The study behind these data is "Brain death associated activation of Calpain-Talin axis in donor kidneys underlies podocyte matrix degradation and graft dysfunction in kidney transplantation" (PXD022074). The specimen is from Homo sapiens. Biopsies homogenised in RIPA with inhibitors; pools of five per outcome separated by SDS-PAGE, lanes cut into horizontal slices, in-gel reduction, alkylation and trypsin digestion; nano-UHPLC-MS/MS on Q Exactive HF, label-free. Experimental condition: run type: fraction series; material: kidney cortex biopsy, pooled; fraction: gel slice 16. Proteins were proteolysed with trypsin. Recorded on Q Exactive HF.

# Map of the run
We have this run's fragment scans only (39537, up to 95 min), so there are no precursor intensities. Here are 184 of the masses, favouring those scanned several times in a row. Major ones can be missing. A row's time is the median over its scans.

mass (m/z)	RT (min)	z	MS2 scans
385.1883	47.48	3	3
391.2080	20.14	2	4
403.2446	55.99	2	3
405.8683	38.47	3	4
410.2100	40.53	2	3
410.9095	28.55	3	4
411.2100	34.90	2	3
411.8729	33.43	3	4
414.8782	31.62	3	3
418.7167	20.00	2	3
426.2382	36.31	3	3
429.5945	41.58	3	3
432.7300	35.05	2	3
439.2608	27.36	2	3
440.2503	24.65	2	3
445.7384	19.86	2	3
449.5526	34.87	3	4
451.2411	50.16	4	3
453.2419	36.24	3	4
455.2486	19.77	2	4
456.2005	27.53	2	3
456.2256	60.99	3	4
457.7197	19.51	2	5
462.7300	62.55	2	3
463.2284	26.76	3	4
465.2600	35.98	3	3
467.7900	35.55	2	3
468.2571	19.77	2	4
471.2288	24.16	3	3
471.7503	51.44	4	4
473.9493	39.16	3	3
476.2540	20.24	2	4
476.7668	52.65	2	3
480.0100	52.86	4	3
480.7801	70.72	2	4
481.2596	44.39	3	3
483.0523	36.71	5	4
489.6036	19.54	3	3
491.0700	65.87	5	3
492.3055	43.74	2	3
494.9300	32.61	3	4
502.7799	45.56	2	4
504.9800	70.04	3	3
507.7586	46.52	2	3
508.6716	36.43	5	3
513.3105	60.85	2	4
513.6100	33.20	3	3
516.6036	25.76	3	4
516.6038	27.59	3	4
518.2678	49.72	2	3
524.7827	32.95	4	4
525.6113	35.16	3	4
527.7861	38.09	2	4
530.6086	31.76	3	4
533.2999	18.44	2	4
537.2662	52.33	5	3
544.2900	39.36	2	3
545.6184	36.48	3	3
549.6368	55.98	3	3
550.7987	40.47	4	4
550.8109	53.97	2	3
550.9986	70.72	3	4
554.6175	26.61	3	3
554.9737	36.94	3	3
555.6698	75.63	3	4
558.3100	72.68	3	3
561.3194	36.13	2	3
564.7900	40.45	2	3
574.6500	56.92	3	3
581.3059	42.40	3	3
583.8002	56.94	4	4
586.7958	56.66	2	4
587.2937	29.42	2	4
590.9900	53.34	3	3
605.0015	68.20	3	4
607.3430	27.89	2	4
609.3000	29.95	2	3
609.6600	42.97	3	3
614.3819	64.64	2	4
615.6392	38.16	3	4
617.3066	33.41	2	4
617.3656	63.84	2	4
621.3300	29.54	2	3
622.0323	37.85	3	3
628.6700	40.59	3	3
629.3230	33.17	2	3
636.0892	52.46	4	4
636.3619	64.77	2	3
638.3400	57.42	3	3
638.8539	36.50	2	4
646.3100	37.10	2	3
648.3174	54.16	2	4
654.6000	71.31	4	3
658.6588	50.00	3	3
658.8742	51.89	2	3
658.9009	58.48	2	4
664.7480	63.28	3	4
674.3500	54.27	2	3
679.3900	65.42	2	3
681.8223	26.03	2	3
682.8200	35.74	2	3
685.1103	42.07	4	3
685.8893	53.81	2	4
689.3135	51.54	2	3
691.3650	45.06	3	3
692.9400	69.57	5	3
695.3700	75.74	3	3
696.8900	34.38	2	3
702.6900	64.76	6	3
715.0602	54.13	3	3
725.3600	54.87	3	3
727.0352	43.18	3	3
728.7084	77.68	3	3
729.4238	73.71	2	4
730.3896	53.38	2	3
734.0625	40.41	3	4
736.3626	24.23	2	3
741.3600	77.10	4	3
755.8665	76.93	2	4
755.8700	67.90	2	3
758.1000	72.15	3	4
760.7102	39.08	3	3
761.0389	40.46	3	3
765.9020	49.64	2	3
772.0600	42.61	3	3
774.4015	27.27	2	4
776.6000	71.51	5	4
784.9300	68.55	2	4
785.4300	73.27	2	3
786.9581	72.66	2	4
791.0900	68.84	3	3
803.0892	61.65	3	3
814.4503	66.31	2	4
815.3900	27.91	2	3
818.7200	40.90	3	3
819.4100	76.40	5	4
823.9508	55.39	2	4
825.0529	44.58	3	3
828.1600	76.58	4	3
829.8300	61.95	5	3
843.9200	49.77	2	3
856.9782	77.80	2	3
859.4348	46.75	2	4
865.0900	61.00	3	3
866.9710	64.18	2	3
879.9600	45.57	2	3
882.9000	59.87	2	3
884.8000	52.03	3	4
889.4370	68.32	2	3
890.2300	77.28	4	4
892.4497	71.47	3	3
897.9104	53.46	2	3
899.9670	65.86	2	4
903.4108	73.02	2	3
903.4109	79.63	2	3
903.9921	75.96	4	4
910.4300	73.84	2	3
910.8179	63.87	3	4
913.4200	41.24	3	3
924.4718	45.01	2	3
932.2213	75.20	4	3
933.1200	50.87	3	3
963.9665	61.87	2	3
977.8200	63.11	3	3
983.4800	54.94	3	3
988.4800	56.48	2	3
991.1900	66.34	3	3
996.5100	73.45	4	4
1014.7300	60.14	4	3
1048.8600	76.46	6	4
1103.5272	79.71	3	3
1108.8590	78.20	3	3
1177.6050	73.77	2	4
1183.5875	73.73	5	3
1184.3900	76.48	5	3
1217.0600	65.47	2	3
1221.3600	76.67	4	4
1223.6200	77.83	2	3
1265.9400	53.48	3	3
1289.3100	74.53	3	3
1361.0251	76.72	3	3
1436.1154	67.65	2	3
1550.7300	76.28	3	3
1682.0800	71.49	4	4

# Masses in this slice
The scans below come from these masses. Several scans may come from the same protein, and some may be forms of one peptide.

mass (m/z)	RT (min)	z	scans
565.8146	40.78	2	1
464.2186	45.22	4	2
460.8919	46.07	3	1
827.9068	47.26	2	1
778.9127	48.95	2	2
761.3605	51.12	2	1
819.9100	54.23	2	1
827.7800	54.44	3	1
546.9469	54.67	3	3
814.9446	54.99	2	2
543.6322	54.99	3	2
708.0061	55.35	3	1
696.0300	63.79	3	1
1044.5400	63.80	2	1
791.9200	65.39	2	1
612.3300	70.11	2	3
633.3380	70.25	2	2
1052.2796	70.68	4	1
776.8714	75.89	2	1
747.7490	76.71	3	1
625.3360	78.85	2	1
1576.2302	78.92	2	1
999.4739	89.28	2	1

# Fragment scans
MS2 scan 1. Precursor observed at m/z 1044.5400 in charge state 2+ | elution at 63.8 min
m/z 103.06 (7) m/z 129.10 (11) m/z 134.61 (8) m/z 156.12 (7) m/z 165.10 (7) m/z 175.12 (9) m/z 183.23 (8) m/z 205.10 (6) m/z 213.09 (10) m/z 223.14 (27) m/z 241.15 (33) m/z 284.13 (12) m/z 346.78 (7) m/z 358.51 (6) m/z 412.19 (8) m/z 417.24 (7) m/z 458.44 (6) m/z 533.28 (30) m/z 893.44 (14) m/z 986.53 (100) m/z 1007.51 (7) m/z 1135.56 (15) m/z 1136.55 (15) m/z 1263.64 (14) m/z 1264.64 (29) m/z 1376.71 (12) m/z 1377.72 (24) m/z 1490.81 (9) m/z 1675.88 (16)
What it could be:
  DPAQGQLLKELMQ(+0.98)TPNFR isolated at M+1 - 75%
  DPAQGQ(+0.98)LLKELMQTPNFR isolated at M+1 - 15%
  anything else - 10%
Protein: Glycerol-3-phosphate dehydrogenase [NAD(+)], cytoplasmic (GPD1, P21695)
Fragments explained for the first candidate: y17++ (986.53) | y4 (533.28) | y10 (1264.64) | y11 (1377.72) | y14 (1675.88) | y9 (1136.55) | b3 (284.13) | b2 (213.09) | y1 (175.12) | y12 (1490.81) | b4 (412.19) | y8 (1007.51)

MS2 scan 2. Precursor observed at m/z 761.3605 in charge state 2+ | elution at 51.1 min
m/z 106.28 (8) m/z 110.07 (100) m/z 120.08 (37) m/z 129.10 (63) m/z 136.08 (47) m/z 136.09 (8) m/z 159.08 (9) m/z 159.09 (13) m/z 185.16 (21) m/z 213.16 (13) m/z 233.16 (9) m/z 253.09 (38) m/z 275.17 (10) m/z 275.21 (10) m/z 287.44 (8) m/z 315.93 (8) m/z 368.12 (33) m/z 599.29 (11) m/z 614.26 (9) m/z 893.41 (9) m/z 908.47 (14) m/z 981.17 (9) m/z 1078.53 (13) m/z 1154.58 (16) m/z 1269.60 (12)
What it could be:
  HDDVFFPPSASFR - 90%
Protein: Protein amnionless (AMN, Q9BXJ7)
Peaks accounted for: H immonium (110.07) | b2 (253.09) | F immonium (120.08) | b3 (368.12) | y10 (1154.58) | y8 (908.47) | y11 (1269.60) | b5 (614.26) | internal SA (159.08)

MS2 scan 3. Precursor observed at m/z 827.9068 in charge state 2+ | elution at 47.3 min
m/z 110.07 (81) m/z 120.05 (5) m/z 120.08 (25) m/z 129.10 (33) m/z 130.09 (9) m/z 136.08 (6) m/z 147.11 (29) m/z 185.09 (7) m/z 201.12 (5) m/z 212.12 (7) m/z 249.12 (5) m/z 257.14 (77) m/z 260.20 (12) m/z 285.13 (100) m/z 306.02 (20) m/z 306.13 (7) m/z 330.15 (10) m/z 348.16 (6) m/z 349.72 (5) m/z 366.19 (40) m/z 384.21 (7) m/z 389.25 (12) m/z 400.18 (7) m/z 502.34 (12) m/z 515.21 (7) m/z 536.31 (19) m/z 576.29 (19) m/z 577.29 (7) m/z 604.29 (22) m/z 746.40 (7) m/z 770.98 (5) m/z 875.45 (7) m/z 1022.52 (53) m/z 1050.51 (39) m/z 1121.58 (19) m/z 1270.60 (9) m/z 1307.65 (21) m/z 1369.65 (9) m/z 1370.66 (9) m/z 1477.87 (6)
What it could be:
  VTM(+15.99)WVFEEDIGGKK - 90%
Protein: Glycerol-3-phosphate dehydrogenase [NAD(+)], cytoplasmic (GPD1, P21695)
Peaks accounted for: y9 (1022.52) | y1-H2O (129.10) | y1 (147.11) | F immonium (120.08) | y11 (1307.65) | y10 (1121.58) | y4 (389.25) | y5 (502.34) | b3-H2O (330.15) | y1-NH3 (130.09) | y7 (746.40) | y8 (875.45) | b3 (348.16) | b2 (201.12)
Further peaks fit a co-eluting peptide: HFVGYPTNSDFELK, 2+, precursor 827.40. Ions: y2 (260.20) | b2 (285.13) | b3 (384.21) | y4 (536.31) | b5 (604.29) | y9 (1050.51) | y11 (1270.60)

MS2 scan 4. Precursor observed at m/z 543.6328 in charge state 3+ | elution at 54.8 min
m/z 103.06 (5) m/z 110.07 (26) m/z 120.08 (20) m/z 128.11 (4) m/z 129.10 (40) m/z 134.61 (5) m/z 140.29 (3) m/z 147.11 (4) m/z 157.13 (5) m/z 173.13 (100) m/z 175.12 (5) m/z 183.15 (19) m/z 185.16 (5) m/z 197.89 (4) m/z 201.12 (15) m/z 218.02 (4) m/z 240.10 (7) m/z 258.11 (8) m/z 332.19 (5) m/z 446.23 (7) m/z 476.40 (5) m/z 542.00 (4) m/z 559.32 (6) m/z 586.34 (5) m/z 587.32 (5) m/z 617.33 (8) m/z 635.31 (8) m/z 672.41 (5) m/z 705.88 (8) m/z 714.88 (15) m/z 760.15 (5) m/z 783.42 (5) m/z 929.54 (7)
What it could be:
  SIEQLEKELLNGQK - 99%
Protein: Glycerol-3-phosphate dehydrogenase [NAD(+)], cytoplasmic (GPD1, P21695)
Peaks accounted for: a2 (173.13) | y1-H2O (129.10) | b2 (201.12) | y12++ (714.88) | y12-H2O++ (705.88) | internal EQ (258.11) | internal EQ-H2O (240.10) | y8 (929.54) | y4 (446.23) | y5 (559.32) | y3 (332.19) | y10++ (586.34) | y7-H2O (783.42) | y1 (147.11)

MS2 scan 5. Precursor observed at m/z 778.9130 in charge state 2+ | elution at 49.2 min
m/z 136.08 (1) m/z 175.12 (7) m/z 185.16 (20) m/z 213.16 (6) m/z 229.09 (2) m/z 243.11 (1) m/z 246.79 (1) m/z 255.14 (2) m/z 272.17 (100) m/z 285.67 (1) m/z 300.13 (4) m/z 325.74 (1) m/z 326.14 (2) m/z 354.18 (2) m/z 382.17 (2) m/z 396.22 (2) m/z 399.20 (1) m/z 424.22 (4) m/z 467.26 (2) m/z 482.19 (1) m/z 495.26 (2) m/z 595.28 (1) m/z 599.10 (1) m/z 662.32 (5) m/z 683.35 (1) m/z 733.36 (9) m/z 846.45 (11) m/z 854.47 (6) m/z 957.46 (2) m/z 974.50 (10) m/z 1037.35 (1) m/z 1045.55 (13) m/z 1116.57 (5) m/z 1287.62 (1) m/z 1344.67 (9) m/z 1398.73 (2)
What it could be:
  IVGGNAAQLAQFDPR - 99%
Protein: Glycerol-3-phosphate dehydrogenase [NAD(+)], cytoplasmic (GPD1, P21695)
Peaks accounted for: y2 (272.17) | a2 (185.16) | y9 (1045.55) | y7 (846.45) | y8 (974.50) | y6 (733.36) | y13 (1344.67) | y1 (175.12) | b2 (213.16) | y10 (1116.57) | y5 (662.32) | b5-NH3 (424.22) | internal GGNA (300.13) | y2-NH3 (255.14) | b6-NH3 (495.26) | internal GGN (229.09) | internal GNA (243.11)

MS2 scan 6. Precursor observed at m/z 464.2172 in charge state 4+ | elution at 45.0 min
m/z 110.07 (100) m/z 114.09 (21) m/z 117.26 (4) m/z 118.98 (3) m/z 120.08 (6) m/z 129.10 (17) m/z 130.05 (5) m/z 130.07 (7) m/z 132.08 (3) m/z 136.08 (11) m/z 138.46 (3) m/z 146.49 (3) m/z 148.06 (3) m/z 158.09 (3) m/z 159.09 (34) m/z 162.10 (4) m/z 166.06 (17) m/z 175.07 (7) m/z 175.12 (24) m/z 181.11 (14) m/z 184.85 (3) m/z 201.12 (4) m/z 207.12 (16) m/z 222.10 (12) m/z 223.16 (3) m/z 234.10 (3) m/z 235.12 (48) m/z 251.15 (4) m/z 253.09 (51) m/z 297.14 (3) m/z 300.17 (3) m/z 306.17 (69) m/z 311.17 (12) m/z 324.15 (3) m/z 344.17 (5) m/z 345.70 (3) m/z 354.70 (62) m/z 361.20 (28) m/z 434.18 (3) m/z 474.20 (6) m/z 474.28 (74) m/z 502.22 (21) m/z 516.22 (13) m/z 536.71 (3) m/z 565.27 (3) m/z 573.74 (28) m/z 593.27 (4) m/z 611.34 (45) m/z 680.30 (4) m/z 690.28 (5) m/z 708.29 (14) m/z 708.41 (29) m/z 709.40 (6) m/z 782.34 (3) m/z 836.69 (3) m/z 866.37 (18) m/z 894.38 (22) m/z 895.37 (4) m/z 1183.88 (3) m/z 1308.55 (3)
What it could be:
  DSDRFSWHDPHLWR - 99%
Protein: Protein amnionless (AMN, Q9BXJ7)
Peaks accounted for: H immonium (110.07) | y3 (474.28) | y4++ (306.17) | y5++ (354.70) | internal HD (253.09) | internal PH (235.12) | y4 (611.34) | W immonium (159.09) | y2 (361.20) | b9++ (573.74) | y1 (175.12) | b7 (894.38) | a7 (866.37) | internal PH-CO (207.12) | b6 (708.29) | b8++ (516.22) | a2 (175.07) | F immonium (120.08) | b6-H2O (690.28) | y2-NH3 (344.17) | a6 (680.30) | internal HL (251.15) | internal HL-CO (223.16) | internal WH (324.15) | y1-NH3 (158.09) | y8-NH3++ (565.27) | internal LW (300.17)

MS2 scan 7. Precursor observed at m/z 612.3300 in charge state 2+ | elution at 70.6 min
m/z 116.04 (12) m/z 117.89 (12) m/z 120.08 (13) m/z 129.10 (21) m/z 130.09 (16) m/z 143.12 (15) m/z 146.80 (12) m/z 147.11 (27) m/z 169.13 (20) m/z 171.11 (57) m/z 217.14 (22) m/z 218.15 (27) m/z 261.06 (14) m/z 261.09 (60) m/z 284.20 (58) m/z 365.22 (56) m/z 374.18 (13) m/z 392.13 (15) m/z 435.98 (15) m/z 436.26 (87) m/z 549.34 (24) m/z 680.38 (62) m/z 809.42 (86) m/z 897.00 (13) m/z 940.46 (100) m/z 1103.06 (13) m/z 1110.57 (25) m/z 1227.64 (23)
What it could be:
  LGLMEMIAFAK - 99%
Protein: Glycerol-3-phosphate dehydrogenase [NAD(+)], cytoplasmic (GPD1, P21695)
Peaks accounted for: y8 (940.46) | y4 (436.26) | y7 (809.42) | y6 (680.38) | internal ME (261.09) | b3 (284.20) | b2 (171.11) | y3 (365.22) | y2 (218.15) | y1 (147.11) | y10 (1110.57) | y5 (549.34) | y1-H2O (129.10) | y1-NH3 (130.09) | a2 (143.12) | internal MEM (392.13) | F immonium (120.08) | internal LME (374.18)

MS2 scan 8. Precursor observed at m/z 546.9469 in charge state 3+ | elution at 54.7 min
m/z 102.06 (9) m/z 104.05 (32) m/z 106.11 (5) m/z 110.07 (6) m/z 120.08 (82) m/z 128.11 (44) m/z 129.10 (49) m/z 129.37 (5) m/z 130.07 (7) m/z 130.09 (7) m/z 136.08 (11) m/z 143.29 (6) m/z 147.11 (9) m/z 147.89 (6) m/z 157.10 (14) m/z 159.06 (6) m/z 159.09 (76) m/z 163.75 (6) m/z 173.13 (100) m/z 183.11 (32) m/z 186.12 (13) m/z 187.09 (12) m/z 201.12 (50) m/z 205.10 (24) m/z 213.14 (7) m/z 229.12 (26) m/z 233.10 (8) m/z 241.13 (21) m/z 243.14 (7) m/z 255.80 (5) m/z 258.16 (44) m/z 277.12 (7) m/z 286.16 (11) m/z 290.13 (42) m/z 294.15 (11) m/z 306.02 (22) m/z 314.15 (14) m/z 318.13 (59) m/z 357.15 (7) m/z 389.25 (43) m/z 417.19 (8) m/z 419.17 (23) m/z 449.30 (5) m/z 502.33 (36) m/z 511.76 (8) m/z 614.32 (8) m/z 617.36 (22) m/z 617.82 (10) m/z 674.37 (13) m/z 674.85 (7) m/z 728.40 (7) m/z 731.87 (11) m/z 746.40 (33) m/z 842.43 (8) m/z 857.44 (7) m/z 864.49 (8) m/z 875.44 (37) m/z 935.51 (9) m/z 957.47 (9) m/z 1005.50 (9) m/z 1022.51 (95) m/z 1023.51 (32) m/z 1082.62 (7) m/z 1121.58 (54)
Against scan 3, the neutral mass is about 15.98 Da lighter. Recurring here: scan 3's b2, y1, y4, y5, y7, y8, y9 and y10.
What it could be:
  VTMWVFEEDIGGKK - 99%
Protein: Glycerol-3-phosphate dehydrogenase [NAD(+)], cytoplasmic (GPD1, P21695)
Peaks accounted for: a2 (173.13) | y9 (1022.51) | F immonium (120.08) | W immonium (159.09) | internal MW (318.13) | y10 (1121.58) | b2 (201.12) | y1-H2O (129.10) | internal WV-CO (258.16) | y4 (389.25) | internal MW-CO (290.13) | y8 (875.44) | y5 (502.33) | y7 (746.40) | b2-H2O (183.11) | M immonium (104.05) | internal DI (229.12) | internal TM-CO (205.10) | internal TMW (419.17) | y6 (617.36) | b3-H2O (314.15) | internal GK (186.12) | internal WV (286.16) | y1 (147.11) | E immonium (102.06) | internal TM (233.10) | y9++ (511.76) | internal MWV (417.19) | y8-H2O (857.44) | y1-NH3 (130.09) | y7-H2O (728.40) | internal GGK (243.14) | internal FE (277.12)

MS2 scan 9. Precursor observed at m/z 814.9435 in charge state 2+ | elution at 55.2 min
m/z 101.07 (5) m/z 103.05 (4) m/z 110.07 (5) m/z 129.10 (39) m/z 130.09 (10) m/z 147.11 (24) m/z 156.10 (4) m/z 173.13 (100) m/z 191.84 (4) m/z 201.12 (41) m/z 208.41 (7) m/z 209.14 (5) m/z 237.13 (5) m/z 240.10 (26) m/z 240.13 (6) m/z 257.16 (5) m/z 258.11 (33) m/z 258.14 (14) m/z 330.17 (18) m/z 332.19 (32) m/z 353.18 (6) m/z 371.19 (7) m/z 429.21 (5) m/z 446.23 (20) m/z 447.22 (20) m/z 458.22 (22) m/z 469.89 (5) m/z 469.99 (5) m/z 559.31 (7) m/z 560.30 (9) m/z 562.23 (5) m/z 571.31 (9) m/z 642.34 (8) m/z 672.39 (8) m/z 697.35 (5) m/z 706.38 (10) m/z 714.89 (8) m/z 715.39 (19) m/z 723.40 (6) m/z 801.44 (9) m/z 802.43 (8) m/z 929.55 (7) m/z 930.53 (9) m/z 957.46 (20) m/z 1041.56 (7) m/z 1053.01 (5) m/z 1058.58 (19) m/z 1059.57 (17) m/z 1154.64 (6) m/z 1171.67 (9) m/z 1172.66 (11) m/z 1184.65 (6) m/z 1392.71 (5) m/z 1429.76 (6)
Same neutral mass as scan 4, in a different charge state and at about the same time. The peaks in common include that scan's b2, y1, y3, y4, y5, y8 and y12++.
What it could be:
  SIEQLEKELLNGQK - 99%
Protein: Glycerol-3-phosphate dehydrogenase [NAD(+)], cytoplasmic (GPD1, P21695)
Peaks accounted for: a2 (173.13) | b2 (201.12) | y1-H2O (129.10) | internal EQ (258.11) | y3 (332.19) | internal EQ-H2O (240.10) | y1 (147.11) | b4 (458.22) | y4 (446.23) | y9 (1058.58) | b3 (330.17) | y2-NH3 (258.14) | y12-NH3++ (706.38) | y1-NH3 (130.09) | y7 (801.44) | y10 (1171.67) | b5 (571.31) | y6 (672.39) | y12++ (714.89) | internal IEQ (371.19) | y5 (559.31) | y9-NH3 (1041.56) | y8 (929.55) | y10-NH3 (1154.64) | internal IEQ-H2O (353.18) | y2-H2O (257.16) | y4-NH3 (429.21) | Q immonium (101.07)

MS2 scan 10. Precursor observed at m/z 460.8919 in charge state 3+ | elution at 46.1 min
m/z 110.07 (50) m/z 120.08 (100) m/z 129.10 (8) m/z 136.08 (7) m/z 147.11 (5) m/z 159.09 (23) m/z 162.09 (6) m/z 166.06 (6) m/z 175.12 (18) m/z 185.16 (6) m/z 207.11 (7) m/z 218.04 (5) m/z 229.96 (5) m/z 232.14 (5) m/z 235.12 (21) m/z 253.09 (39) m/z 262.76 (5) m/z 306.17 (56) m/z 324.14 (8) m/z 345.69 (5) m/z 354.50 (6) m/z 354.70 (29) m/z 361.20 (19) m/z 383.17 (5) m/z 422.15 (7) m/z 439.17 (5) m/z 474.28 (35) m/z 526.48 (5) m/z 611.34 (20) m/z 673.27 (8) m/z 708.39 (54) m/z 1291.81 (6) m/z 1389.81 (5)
Relative to scan 6, this peptide measures about 473.19 Da lighter. Recurring here: that scan's y1, y2, y3, y4, y4++ and y5++.
What it could be:
  FSWHDPHLWR - 99%
Protein: Protein amnionless (AMN, Q9BXJ7)
Peaks accounted for: F immonium (120.08) | y4++ (306.17) | y5 (708.39) | H immonium (110.07) | internal HD (253.09) | y3 (474.28) | y5++ (354.70) | W immonium (159.09) | internal PH (235.12) | y4 (611.34) | y2 (361.20) | y1 (175.12) | internal WH (324.14) | b5 (673.27) | a2 (207.11) | internal WHD (439.17)

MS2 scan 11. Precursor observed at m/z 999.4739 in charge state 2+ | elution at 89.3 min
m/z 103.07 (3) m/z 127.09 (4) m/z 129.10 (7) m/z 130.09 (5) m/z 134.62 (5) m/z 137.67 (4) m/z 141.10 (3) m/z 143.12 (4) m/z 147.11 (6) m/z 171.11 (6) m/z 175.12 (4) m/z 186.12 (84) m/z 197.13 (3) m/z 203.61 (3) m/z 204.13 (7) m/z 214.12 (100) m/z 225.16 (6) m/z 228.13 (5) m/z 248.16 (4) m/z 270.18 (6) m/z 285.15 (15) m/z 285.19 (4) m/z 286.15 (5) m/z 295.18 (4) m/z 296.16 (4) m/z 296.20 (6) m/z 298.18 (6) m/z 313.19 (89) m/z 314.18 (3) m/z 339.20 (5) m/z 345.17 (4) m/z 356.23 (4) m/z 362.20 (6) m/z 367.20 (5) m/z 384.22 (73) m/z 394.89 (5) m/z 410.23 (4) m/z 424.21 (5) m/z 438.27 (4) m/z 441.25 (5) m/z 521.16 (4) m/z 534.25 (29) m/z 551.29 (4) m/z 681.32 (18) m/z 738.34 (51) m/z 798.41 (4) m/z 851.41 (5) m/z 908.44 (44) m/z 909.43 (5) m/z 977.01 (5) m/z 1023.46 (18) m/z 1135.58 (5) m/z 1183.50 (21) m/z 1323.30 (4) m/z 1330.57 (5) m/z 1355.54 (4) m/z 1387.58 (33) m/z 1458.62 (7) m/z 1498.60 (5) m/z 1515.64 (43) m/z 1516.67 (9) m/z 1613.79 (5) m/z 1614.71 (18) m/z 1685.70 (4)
What it could be:
  NVVAVGAGFC(+57.02)DGLGFGDNTK - 99%
Protein: Glycerol-3-phosphate dehydrogenase [NAD(+)], cytoplasmic (GPD1, P21695)
Peaks accounted for: b2 (214.12) | b3 (313.19) | a2 (186.12) | b4 (384.22) | y7 (738.34) | y9 (908.44) | y15 (1515.64) | y13 (1387.58) | y5 (534.25) | y11 (1183.50) | y6 (681.32) | y10 (1023.46) | y16 (1614.71) | internal VGAG (285.15) | y1-H2O (129.10) | y14 (1458.62) | internal VA (171.11) | internal VVA (270.18) | y3 (362.20) | y1 (147.11) | b4-NH3 (367.20) | y8 (851.41) | y12 (1330.57) | internal AVG (228.13) | y1-NH3 (130.09) | y15-NH3 (1498.60) | a3 (285.19) | b3-NH3 (296.16) | b9-NH3 (798.41) | y2 (248.16) | y3-NH3 (345.17) | b3-H2O (295.18) | a4 (356.23) | internal VA-CO (143.12)

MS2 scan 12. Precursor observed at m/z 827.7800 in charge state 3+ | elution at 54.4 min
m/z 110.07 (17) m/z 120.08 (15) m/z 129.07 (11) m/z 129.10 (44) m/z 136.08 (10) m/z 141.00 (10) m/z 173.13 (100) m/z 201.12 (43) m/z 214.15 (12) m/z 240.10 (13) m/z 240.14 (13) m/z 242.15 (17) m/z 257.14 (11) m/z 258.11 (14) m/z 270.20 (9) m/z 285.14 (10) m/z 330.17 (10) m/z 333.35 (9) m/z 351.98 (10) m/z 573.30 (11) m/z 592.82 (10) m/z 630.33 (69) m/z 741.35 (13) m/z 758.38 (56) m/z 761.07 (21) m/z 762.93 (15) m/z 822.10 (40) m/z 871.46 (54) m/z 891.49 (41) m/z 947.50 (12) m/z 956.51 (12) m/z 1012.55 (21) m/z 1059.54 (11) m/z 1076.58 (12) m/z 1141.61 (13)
What it could be:
  SIEQLEKELLNGQKLQGPETAR - 90%
Protein: Glycerol-3-phosphate dehydrogenase [NAD(+)], cytoplasmic (GPD1, P21695)
Peaks accounted for: a2 (173.13) | y6 (630.33) | y7 (758.38) | y8 (871.46) | b2 (201.12) | y16++ (891.49) | precursor-NH3+++ (822.10) | y18++ (1012.55) | y20+++ (761.07) | internal QL (242.15) | y14++ (762.93) | internal EQ (258.11) | y7-NH3 (741.35) | internal EQ-H2O (240.10) | y17-NH3++ (947.50) | y19++ (1076.58) | internal QL-CO (214.15) | y5 (573.30) | b19-NH3++ (1059.54) | b3 (330.17) | y11++ (592.82)

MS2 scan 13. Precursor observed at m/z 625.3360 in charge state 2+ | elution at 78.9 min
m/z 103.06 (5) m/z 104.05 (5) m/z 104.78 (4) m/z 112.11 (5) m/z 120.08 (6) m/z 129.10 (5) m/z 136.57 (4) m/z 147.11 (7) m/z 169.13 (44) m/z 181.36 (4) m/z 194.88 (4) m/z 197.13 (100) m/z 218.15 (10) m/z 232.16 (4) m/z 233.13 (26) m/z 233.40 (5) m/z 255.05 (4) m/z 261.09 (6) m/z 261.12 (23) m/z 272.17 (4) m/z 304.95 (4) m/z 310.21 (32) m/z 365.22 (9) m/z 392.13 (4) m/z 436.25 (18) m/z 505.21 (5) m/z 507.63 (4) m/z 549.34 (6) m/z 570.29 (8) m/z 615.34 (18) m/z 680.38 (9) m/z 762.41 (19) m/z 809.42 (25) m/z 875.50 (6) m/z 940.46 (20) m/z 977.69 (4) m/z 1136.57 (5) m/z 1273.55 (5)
Against scan 7, this peptide measures about 26.01 Da heavier. Shared peaks include scan 7's y1, y2, y3, y4, y5, y6, y7 and y8. Shifted by that mass: scan 7's b2 to 197.13, b3 to 310.21.
What it could be:
  (+26.02)-LGLMEMIAFAK - 85%
  anything else - 15%
Protein: Glycerol-3-phosphate dehydrogenase [NAD(+)], cytoplasmic (GPD1, P21695)
Peaks accounted for: b2 (197.13) | a2 (169.13) | b3 (310.21) | y7 (809.42) | y8 (940.46) | y4 (436.25) | y2 (218.15) | y3 (365.22) | y6 (680.38) | b5 (570.29) | y1 (147.11) | internal ME (261.09) | y5 (549.34) | F immonium (120.08) | M immonium (104.05) | internal LMEM (505.21) | y1-H2O (129.10) | a1 (112.11) | internal MEM (392.13)

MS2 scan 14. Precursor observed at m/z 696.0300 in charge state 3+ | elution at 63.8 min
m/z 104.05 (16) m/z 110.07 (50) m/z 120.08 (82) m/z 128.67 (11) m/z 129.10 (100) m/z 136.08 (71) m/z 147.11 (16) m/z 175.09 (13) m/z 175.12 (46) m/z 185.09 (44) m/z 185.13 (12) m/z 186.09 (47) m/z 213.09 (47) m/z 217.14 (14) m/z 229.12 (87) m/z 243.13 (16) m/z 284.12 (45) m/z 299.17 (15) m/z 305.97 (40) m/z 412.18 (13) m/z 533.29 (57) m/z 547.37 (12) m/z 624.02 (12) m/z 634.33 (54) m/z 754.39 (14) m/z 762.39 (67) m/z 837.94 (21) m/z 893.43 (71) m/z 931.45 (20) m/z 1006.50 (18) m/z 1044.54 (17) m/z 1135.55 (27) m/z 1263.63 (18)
What it could be:
  DPAQGQLLKELMQTPNFR - 99%
Protein: Glycerol-3-phosphate dehydrogenase [NAD(+)], cytoplasmic (GPD1, P21695)
Peaks accounted for: F immonium (120.08) | y7 (893.43) | y6 (762.39) | y4 (533.29) | y5 (634.33) | b2 (213.09) | internal QG (186.09) | y1 (175.12) | b3 (284.12) | a2 (185.09) | y9 (1135.55) | y14++ (837.94) | y10 (1263.63) | y8 (1006.50) | internal EL (243.13) | M immonium (104.05) | internal GQL (299.17) | b4 (412.18)

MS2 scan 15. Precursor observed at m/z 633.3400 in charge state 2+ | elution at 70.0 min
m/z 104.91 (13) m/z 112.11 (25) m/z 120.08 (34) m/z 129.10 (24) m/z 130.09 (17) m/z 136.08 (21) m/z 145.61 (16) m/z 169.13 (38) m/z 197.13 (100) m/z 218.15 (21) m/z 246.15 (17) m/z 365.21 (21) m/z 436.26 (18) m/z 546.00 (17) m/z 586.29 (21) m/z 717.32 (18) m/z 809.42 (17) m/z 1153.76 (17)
Compared with scan 13, the neutral mass is about 16.01 Da heavier. Recurring here: scan 13's b2, y2, y3, y4 and y7. Shifted by that mass: scan 13's b5 to 586.29.
What it could be:
  (+26.02)-LGLM(+15.99)EMIAFAK - 85%
  anything else - 15%
Protein: Glycerol-3-phosphate dehydrogenase [NAD(+)], cytoplasmic (GPD1, P21695)
Peaks accounted for: b2 (197.13) | a2 (169.13) | F immonium (120.08) | a1 (112.11) | y1-H2O (129.10) | y2 (218.15) | b5 (586.29) | y3 (365.21) | b6 (717.32) | y4 (436.26) | y1-NH3 (130.09) | y7 (809.42)

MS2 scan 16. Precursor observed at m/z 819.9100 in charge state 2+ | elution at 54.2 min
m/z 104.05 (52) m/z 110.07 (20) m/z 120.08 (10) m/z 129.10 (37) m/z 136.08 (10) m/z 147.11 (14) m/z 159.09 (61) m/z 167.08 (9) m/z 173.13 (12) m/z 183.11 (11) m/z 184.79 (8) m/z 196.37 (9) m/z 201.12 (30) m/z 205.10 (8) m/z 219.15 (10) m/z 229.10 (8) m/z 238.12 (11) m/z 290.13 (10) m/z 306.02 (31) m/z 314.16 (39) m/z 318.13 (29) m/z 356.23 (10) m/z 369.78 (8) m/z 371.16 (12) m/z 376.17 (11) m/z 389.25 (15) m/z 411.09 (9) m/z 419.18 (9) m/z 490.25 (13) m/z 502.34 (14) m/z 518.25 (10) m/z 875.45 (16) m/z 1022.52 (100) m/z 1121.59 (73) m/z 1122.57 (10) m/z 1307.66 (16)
The same neutral mass as scan 8, in a different charge state and at about the same time. Shared peaks include scan 8's b2, y1, y4, y5, y8, y9 and y10.
What it could be:
  VTMWVFEEDIGGKK - 99%
Protein: Glycerol-3-phosphate dehydrogenase [NAD(+)], cytoplasmic (GPD1, P21695)
Peaks accounted for: y9 (1022.52) | y10 (1121.59) | W immonium (159.09) | M immonium (104.05) | b3-H2O (314.16) | y1-H2O (129.10) | b2 (201.12) | internal MW (318.13) | y8 (875.45) | y11 (1307.66) | y4 (389.25) | y1 (147.11) | y5 (502.34) | a4 (490.25) | a2 (173.13) | b2-H2O (183.11) | internal MW-CO (290.13) | internal IGGK (356.23) | b4 (518.25) | F immonium (120.08) | internal TMW (419.18)

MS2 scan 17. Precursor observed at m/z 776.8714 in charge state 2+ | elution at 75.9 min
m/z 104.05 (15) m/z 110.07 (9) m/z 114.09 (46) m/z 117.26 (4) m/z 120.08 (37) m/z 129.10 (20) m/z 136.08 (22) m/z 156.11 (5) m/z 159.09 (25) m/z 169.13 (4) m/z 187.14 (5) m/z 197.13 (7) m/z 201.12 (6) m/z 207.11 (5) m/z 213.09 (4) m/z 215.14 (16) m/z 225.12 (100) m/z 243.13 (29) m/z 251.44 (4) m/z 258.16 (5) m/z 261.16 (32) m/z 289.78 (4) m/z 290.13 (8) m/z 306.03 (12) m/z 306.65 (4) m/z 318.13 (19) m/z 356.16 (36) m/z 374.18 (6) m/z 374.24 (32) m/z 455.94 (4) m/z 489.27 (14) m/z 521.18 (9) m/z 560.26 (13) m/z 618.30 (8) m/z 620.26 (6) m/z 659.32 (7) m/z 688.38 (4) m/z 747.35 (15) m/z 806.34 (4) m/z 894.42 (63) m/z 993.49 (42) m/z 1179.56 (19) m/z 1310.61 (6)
What it could be:
  (+42.01)-VTMWVFEEDIGGK - 85%
  anything else - 15%
Protein: Glycerol-3-phosphate dehydrogenase [NAD(+)], cytoplasmic (GPD1, P21695)
Peaks accounted for: b2-H2O (225.12) | y8 (894.42) | a1 (114.09) | y9 (993.49) | F immonium (120.08) | b3-H2O (356.16) | y3 (261.16) | y4 (374.24) | b2 (243.13) | W immonium (159.09) | y1-H2O (129.10) | internal MW (318.13) | y10 (1179.56) | a2 (215.14) | y7 (747.35) | M immonium (104.05) | y5 (489.27) | b4 (560.26) | internal MW-CO (290.13) | y6 (618.30) | b5 (659.32) | y11 (1310.61) | b3 (374.18)

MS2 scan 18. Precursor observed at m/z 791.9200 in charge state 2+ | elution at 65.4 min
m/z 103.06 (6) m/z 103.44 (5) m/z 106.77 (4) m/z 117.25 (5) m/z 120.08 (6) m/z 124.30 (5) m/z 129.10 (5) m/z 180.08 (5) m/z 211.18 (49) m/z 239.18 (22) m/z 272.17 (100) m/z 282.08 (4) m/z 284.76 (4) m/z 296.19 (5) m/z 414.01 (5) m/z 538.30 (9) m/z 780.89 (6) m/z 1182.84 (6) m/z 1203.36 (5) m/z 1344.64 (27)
What it could be:
  (+26.02)-IVGGNAAQLAQFDPR - 35%
  anything else - 65%
Protein: Glycerol-3-phosphate dehydrogenase [NAD(+)], cytoplasmic (GPD1, P21695), if the peptide is right
Peaks accounted for: y2 (272.17) | a2 (211.18) | b2 (239.18) | b6 (538.30) | F immonium (120.08) | b3 (296.19)

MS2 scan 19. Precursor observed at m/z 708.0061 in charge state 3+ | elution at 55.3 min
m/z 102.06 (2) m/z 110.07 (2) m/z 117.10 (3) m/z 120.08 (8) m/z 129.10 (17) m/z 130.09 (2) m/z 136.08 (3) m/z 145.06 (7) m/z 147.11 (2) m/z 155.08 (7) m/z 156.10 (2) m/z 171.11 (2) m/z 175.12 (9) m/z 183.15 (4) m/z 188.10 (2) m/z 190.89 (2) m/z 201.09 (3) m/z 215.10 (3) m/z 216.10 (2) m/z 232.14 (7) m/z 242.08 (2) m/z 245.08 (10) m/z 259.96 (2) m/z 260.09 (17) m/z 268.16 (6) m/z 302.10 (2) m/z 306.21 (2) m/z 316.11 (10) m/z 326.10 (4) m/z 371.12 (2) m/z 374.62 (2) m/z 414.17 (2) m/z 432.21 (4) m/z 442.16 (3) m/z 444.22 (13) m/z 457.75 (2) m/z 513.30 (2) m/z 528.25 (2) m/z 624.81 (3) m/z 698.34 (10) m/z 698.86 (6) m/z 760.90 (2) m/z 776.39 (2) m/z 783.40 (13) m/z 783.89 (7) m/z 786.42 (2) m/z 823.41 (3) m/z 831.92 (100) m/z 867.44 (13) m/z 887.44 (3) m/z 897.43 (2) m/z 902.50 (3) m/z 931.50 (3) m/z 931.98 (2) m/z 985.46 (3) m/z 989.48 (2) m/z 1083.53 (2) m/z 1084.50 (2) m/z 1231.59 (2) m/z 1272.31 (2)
What it could be:
  SGDEAPGLFFVDAERVPC(+57.02)R - 99%
Protein: Protein amnionless (AMN, Q9BXJ7)
Peaks accounted for: y14++ (831.92) | b3 (260.09) | y15++ (867.44) | y13++ (783.40) | y7++ (444.22) | y11++ (698.34) | internal DEA (316.11) | internal DE (245.08) | y1 (175.12) | F immonium (120.08) | b2 (145.06) | internal PG (155.08) | internal PGL (268.16) | y3 (432.21) | y14-NH3++ (823.41) | internal VD (215.10) | y10++ (624.81) | y7 (887.44) | internal EA (201.09) | y8-NH3 (985.46) | b5-H2O (442.16) | E immonium (102.06) | b3-H2O (242.08) | y9-H2O (1083.53) | y10-NH3 (1231.59) | b4-H2O (371.12) | y9-NH3 (1084.50) | y16++ (931.98) | y17++ (989.48) | internal GDE (302.10) | internal GL (171.11)

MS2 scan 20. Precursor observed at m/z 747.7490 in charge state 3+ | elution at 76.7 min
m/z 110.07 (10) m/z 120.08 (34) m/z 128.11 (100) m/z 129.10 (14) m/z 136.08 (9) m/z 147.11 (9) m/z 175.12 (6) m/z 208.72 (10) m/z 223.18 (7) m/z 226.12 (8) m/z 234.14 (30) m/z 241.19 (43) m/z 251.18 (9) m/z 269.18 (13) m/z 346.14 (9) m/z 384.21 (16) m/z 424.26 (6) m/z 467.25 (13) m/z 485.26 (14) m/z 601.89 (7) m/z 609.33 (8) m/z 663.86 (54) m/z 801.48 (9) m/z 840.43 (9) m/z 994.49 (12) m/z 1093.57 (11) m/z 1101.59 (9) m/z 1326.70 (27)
What it could be:
  (+42.01)-ILDTFLGLPQYHGLQVAVSK - 40%
  anything else - 60%
Protein: Protein amnionless (AMN, Q9BXJ7), if the peptide is right
Peaks accounted for: a1 (128.11) | y12++ (663.86) | a2 (241.19) | F immonium (120.08) | y2 (234.14) | y12 (1326.70) | b3 (384.21) | b4 (485.26) | y1-H2O (129.10) | b2 (269.18) | b4-H2O (467.25) | H immonium (110.07) | y10 (1101.59) | b2-H2O (251.18) | y8 (801.48) | Y immonium (136.08) | y1 (147.11) | internal PQ (226.12)

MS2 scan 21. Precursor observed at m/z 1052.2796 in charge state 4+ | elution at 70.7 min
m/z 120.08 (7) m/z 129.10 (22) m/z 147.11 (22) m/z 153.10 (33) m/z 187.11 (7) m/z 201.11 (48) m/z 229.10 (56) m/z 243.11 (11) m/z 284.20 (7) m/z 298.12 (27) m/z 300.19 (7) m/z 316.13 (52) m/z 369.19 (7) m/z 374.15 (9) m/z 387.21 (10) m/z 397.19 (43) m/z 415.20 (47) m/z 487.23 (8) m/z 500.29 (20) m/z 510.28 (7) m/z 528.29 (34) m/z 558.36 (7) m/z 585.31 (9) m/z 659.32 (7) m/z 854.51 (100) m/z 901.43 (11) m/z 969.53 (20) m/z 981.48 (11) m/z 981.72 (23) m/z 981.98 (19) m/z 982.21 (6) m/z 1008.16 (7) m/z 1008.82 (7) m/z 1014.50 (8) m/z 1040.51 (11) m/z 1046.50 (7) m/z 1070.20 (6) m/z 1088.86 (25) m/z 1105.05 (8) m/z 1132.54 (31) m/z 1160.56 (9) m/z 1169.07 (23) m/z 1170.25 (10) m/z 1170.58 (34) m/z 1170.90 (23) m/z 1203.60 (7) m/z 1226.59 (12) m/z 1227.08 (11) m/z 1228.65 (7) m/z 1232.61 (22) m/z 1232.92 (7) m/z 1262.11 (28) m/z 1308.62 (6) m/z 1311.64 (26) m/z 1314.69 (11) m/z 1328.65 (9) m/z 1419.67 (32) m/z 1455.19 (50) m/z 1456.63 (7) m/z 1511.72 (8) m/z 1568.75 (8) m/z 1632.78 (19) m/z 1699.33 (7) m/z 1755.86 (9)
What it could be:
  LGIPMSVLMGANIASEVADEKFC(+57.02)E(+14.02)TTIGC(+57.02)KDPAQGQLLK - 60%
  LGIPMSVLMGANIASEVADE(+14.02)KFC(+57.02)ETTIGC(+57.02)KDPAQGQLLK - 10%
  anything else - 30%
Protein: Glycerol-3-phosphate dehydrogenase [NAD(+)], cytoplasmic (GPD1, P21695), if the peptide is right
Fragments explained for the first candidate: y8 (854.51) | internal PM (229.10) | internal PMS (316.13) | y26++ (1455.19) | internal PM-CO (201.11) | internal PMSV (415.20) | b2-H2O (153.10) | y25++ (1419.67) | y31+++ (1132.54) | y22++ (1262.11) | internal PMS-H2O (298.12) | y23++ (1311.64) | y30+++ (1088.86) | y20++ (1169.07) | y1 (147.11) | y1-H2O (129.10) | y9 (969.53) | y30++ (1632.78) | y21++ (1226.59) | y12 (1314.69) | internal GAN (243.11) | y18++ (1040.51) | y32+++ (1170.25) | internal MGAN (374.15) | y16-NH3 (1755.86) | y20-NH3++ (1160.56) | y28++ (1568.75) | y27++ (1511.72) | y14+++ (510.28) | F immonium (120.08) | y27+++ (1008.16) | internal PMSVLM (659.32) | y5 (558.36) | internal SV (187.11) | b3 (284.20)

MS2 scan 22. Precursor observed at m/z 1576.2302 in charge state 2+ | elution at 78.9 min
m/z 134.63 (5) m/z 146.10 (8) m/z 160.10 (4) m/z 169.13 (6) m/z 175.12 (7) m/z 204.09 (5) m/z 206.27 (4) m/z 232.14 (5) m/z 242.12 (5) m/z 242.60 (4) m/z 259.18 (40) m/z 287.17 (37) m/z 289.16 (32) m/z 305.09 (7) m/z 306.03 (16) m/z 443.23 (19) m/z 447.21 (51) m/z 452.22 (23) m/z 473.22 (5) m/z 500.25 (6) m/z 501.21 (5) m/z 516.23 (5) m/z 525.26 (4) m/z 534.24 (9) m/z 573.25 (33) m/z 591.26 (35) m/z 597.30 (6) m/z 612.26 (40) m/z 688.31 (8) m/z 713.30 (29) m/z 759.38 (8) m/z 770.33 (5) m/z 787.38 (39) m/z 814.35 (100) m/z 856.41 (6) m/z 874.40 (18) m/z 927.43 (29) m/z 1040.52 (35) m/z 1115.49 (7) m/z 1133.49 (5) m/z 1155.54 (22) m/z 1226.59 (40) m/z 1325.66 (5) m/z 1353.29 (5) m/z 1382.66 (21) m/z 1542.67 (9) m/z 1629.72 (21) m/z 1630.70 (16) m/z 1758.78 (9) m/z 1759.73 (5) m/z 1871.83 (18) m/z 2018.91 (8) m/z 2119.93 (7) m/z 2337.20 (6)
What it could be:
  (+26.02)-LFC(+57.02)SGPVSSATFLESC(+57.02)GVADLITTC(+57.02)YGGR - 90%
Protein: Glycerol-3-phosphate dehydrogenase [NAD(+)], cytoplasmic (GPD1, P21695)
Peaks accounted for: y7 (814.35) | b3 (447.21) | y5 (612.26) | y11 (1226.59) | a2 (259.18) | b7 (787.38) | b2 (287.17) | y9 (1040.52) | b5 (591.26) | b5-H2O (573.25) | y3 (289.16) | y6 (713.30) | y8 (927.43) | y4 (452.22) | y10 (1155.54) | y15 (1629.72) | y13 (1382.66) | b8 (874.40) | y17 (1871.83) | y14 (1542.67) | y16 (1758.78) | b4 (534.24) | a7 (759.38) | y18 (2018.91) | b6 (688.31) | y1 (175.12) | internal C(+57.02)SG (305.09) | b8-H2O (856.41) | y12 (1325.66) | b4-H2O (516.23) | y2 (232.14)

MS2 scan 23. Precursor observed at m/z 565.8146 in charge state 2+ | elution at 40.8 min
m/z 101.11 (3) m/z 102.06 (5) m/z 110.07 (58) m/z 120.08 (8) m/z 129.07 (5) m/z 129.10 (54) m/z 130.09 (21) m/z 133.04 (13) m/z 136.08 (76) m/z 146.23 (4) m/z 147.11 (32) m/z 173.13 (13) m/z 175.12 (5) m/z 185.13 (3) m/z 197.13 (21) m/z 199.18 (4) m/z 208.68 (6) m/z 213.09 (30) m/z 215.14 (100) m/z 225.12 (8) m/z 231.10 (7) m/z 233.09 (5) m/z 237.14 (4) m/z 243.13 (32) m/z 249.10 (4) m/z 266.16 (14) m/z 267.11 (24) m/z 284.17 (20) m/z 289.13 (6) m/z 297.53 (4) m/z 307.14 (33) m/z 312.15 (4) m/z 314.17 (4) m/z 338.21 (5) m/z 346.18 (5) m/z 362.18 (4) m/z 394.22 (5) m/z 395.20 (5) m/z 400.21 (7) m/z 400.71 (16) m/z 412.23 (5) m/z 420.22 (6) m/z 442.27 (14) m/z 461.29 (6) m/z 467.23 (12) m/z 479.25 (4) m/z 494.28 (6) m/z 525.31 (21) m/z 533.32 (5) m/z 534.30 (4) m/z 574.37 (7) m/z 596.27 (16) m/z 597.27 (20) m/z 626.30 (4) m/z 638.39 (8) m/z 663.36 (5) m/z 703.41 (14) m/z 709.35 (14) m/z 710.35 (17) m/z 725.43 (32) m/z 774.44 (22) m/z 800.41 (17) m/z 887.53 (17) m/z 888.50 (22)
What it could be:
  ELYSILQHK - 99%
Protein: Glycerol-3-phosphate dehydrogenase [NAD(+)], cytoplasmic (GPD1, P21695)
Peaks accounted for: a2 (215.14) | Y immonium (136.08) | H immonium (110.07) | y1-H2O (129.10) | b2 (243.13) | y6 (725.43) | y1 (147.11) | y7 (888.50) | y1-NH3 (130.09) | y4 (525.31) | y2 (284.17) | internal SILQ (442.27) | y2-H2O (266.16) | y5 (638.39) | b2-H2O (225.12) | y3 (412.23) | y3-H2O (394.22) | y3-NH3 (395.20) | a1 (102.06) | K immonium (101.11)

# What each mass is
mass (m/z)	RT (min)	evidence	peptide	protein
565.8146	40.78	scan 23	ELYSILQHK	GPD1
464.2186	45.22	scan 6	DSDRFSWHDPHLWR	AMN
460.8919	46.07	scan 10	FSWHDPHLWR	AMN
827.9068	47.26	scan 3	VTM(+15.99)WVFEEDIGGKK	GPD1
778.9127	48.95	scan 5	IVGGNAAQLAQFDPR	GPD1
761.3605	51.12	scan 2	HDDVFFPPSASFR	AMN
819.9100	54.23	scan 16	VTMWVFEEDIGGKK	GPD1
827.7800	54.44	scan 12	SIEQLEKELLNGQKLQGPETAR	GPD1
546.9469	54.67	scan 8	VTMWVFEEDIGGKK	GPD1
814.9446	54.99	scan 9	SIEQLEKELLNGQK	GPD1
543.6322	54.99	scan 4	SIEQLEKELLNGQK	GPD1
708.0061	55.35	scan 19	SGDEAPGLFFVDAERVPC(+57.02)R	AMN
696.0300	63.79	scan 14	DPAQGQLLKELMQTPNFR	GPD1
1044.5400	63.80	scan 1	DPAQGQLLKELMQ(+0.98)TPNFR isolated at M+1 (uncertain)	GPD1
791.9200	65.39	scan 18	(+26.02)-IVGGNAAQLAQFDPR (only a guess)	GPD1, if the peptide is right
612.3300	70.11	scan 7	LGLMEMIAFAK	GPD1
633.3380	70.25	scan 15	(+26.02)-LGLM(+15.99)EMIAFAK	GPD1
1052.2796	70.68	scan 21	LGIPMSVLMGANIASEVADEKFC(+57.02)E(+14.02)TTIGC(+57.02)KDPAQGQLLK (uncertain)	GPD1, if the peptide is right
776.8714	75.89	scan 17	(+42.01)-VTMWVFEEDIGGK	GPD1
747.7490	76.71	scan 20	(+42.01)-ILDTFLGLPQYHGLQVAVSK (only a guess)	AMN, if the peptide is right
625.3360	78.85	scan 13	(+26.02)-LGLMEMIAFAK	GPD1
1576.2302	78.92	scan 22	(+26.02)-LFC(+57.02)SGPVSSATFLESC(+57.02)GVADLITTC(+57.02)YGGR	GPD1
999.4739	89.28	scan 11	NVVAVGAGFC(+57.02)DGLGFGDNTK	GPD1

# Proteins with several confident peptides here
- Scans 1, 3, 4, 5, 7, 8, 9, 11, 12, 13, 14, 15, 16, 17, 22 and 23: 10 peptides of Glycerol-3-phosphate dehydrogenase [NAD(+)], cytoplasmic (GPD1, P21695). These scans cover residues 21-49, 170-187, 205-224, 230-269 and 283-313 of its 349 residues. Scans 18 and 21 may belong here too.
- Scans 2, 6, 10 and 19: 4 peptides of Protein amnionless (AMN, Q9BXJ7). These scans cover residues 106-151 of its 453 residues. Scan 20 may belong here too.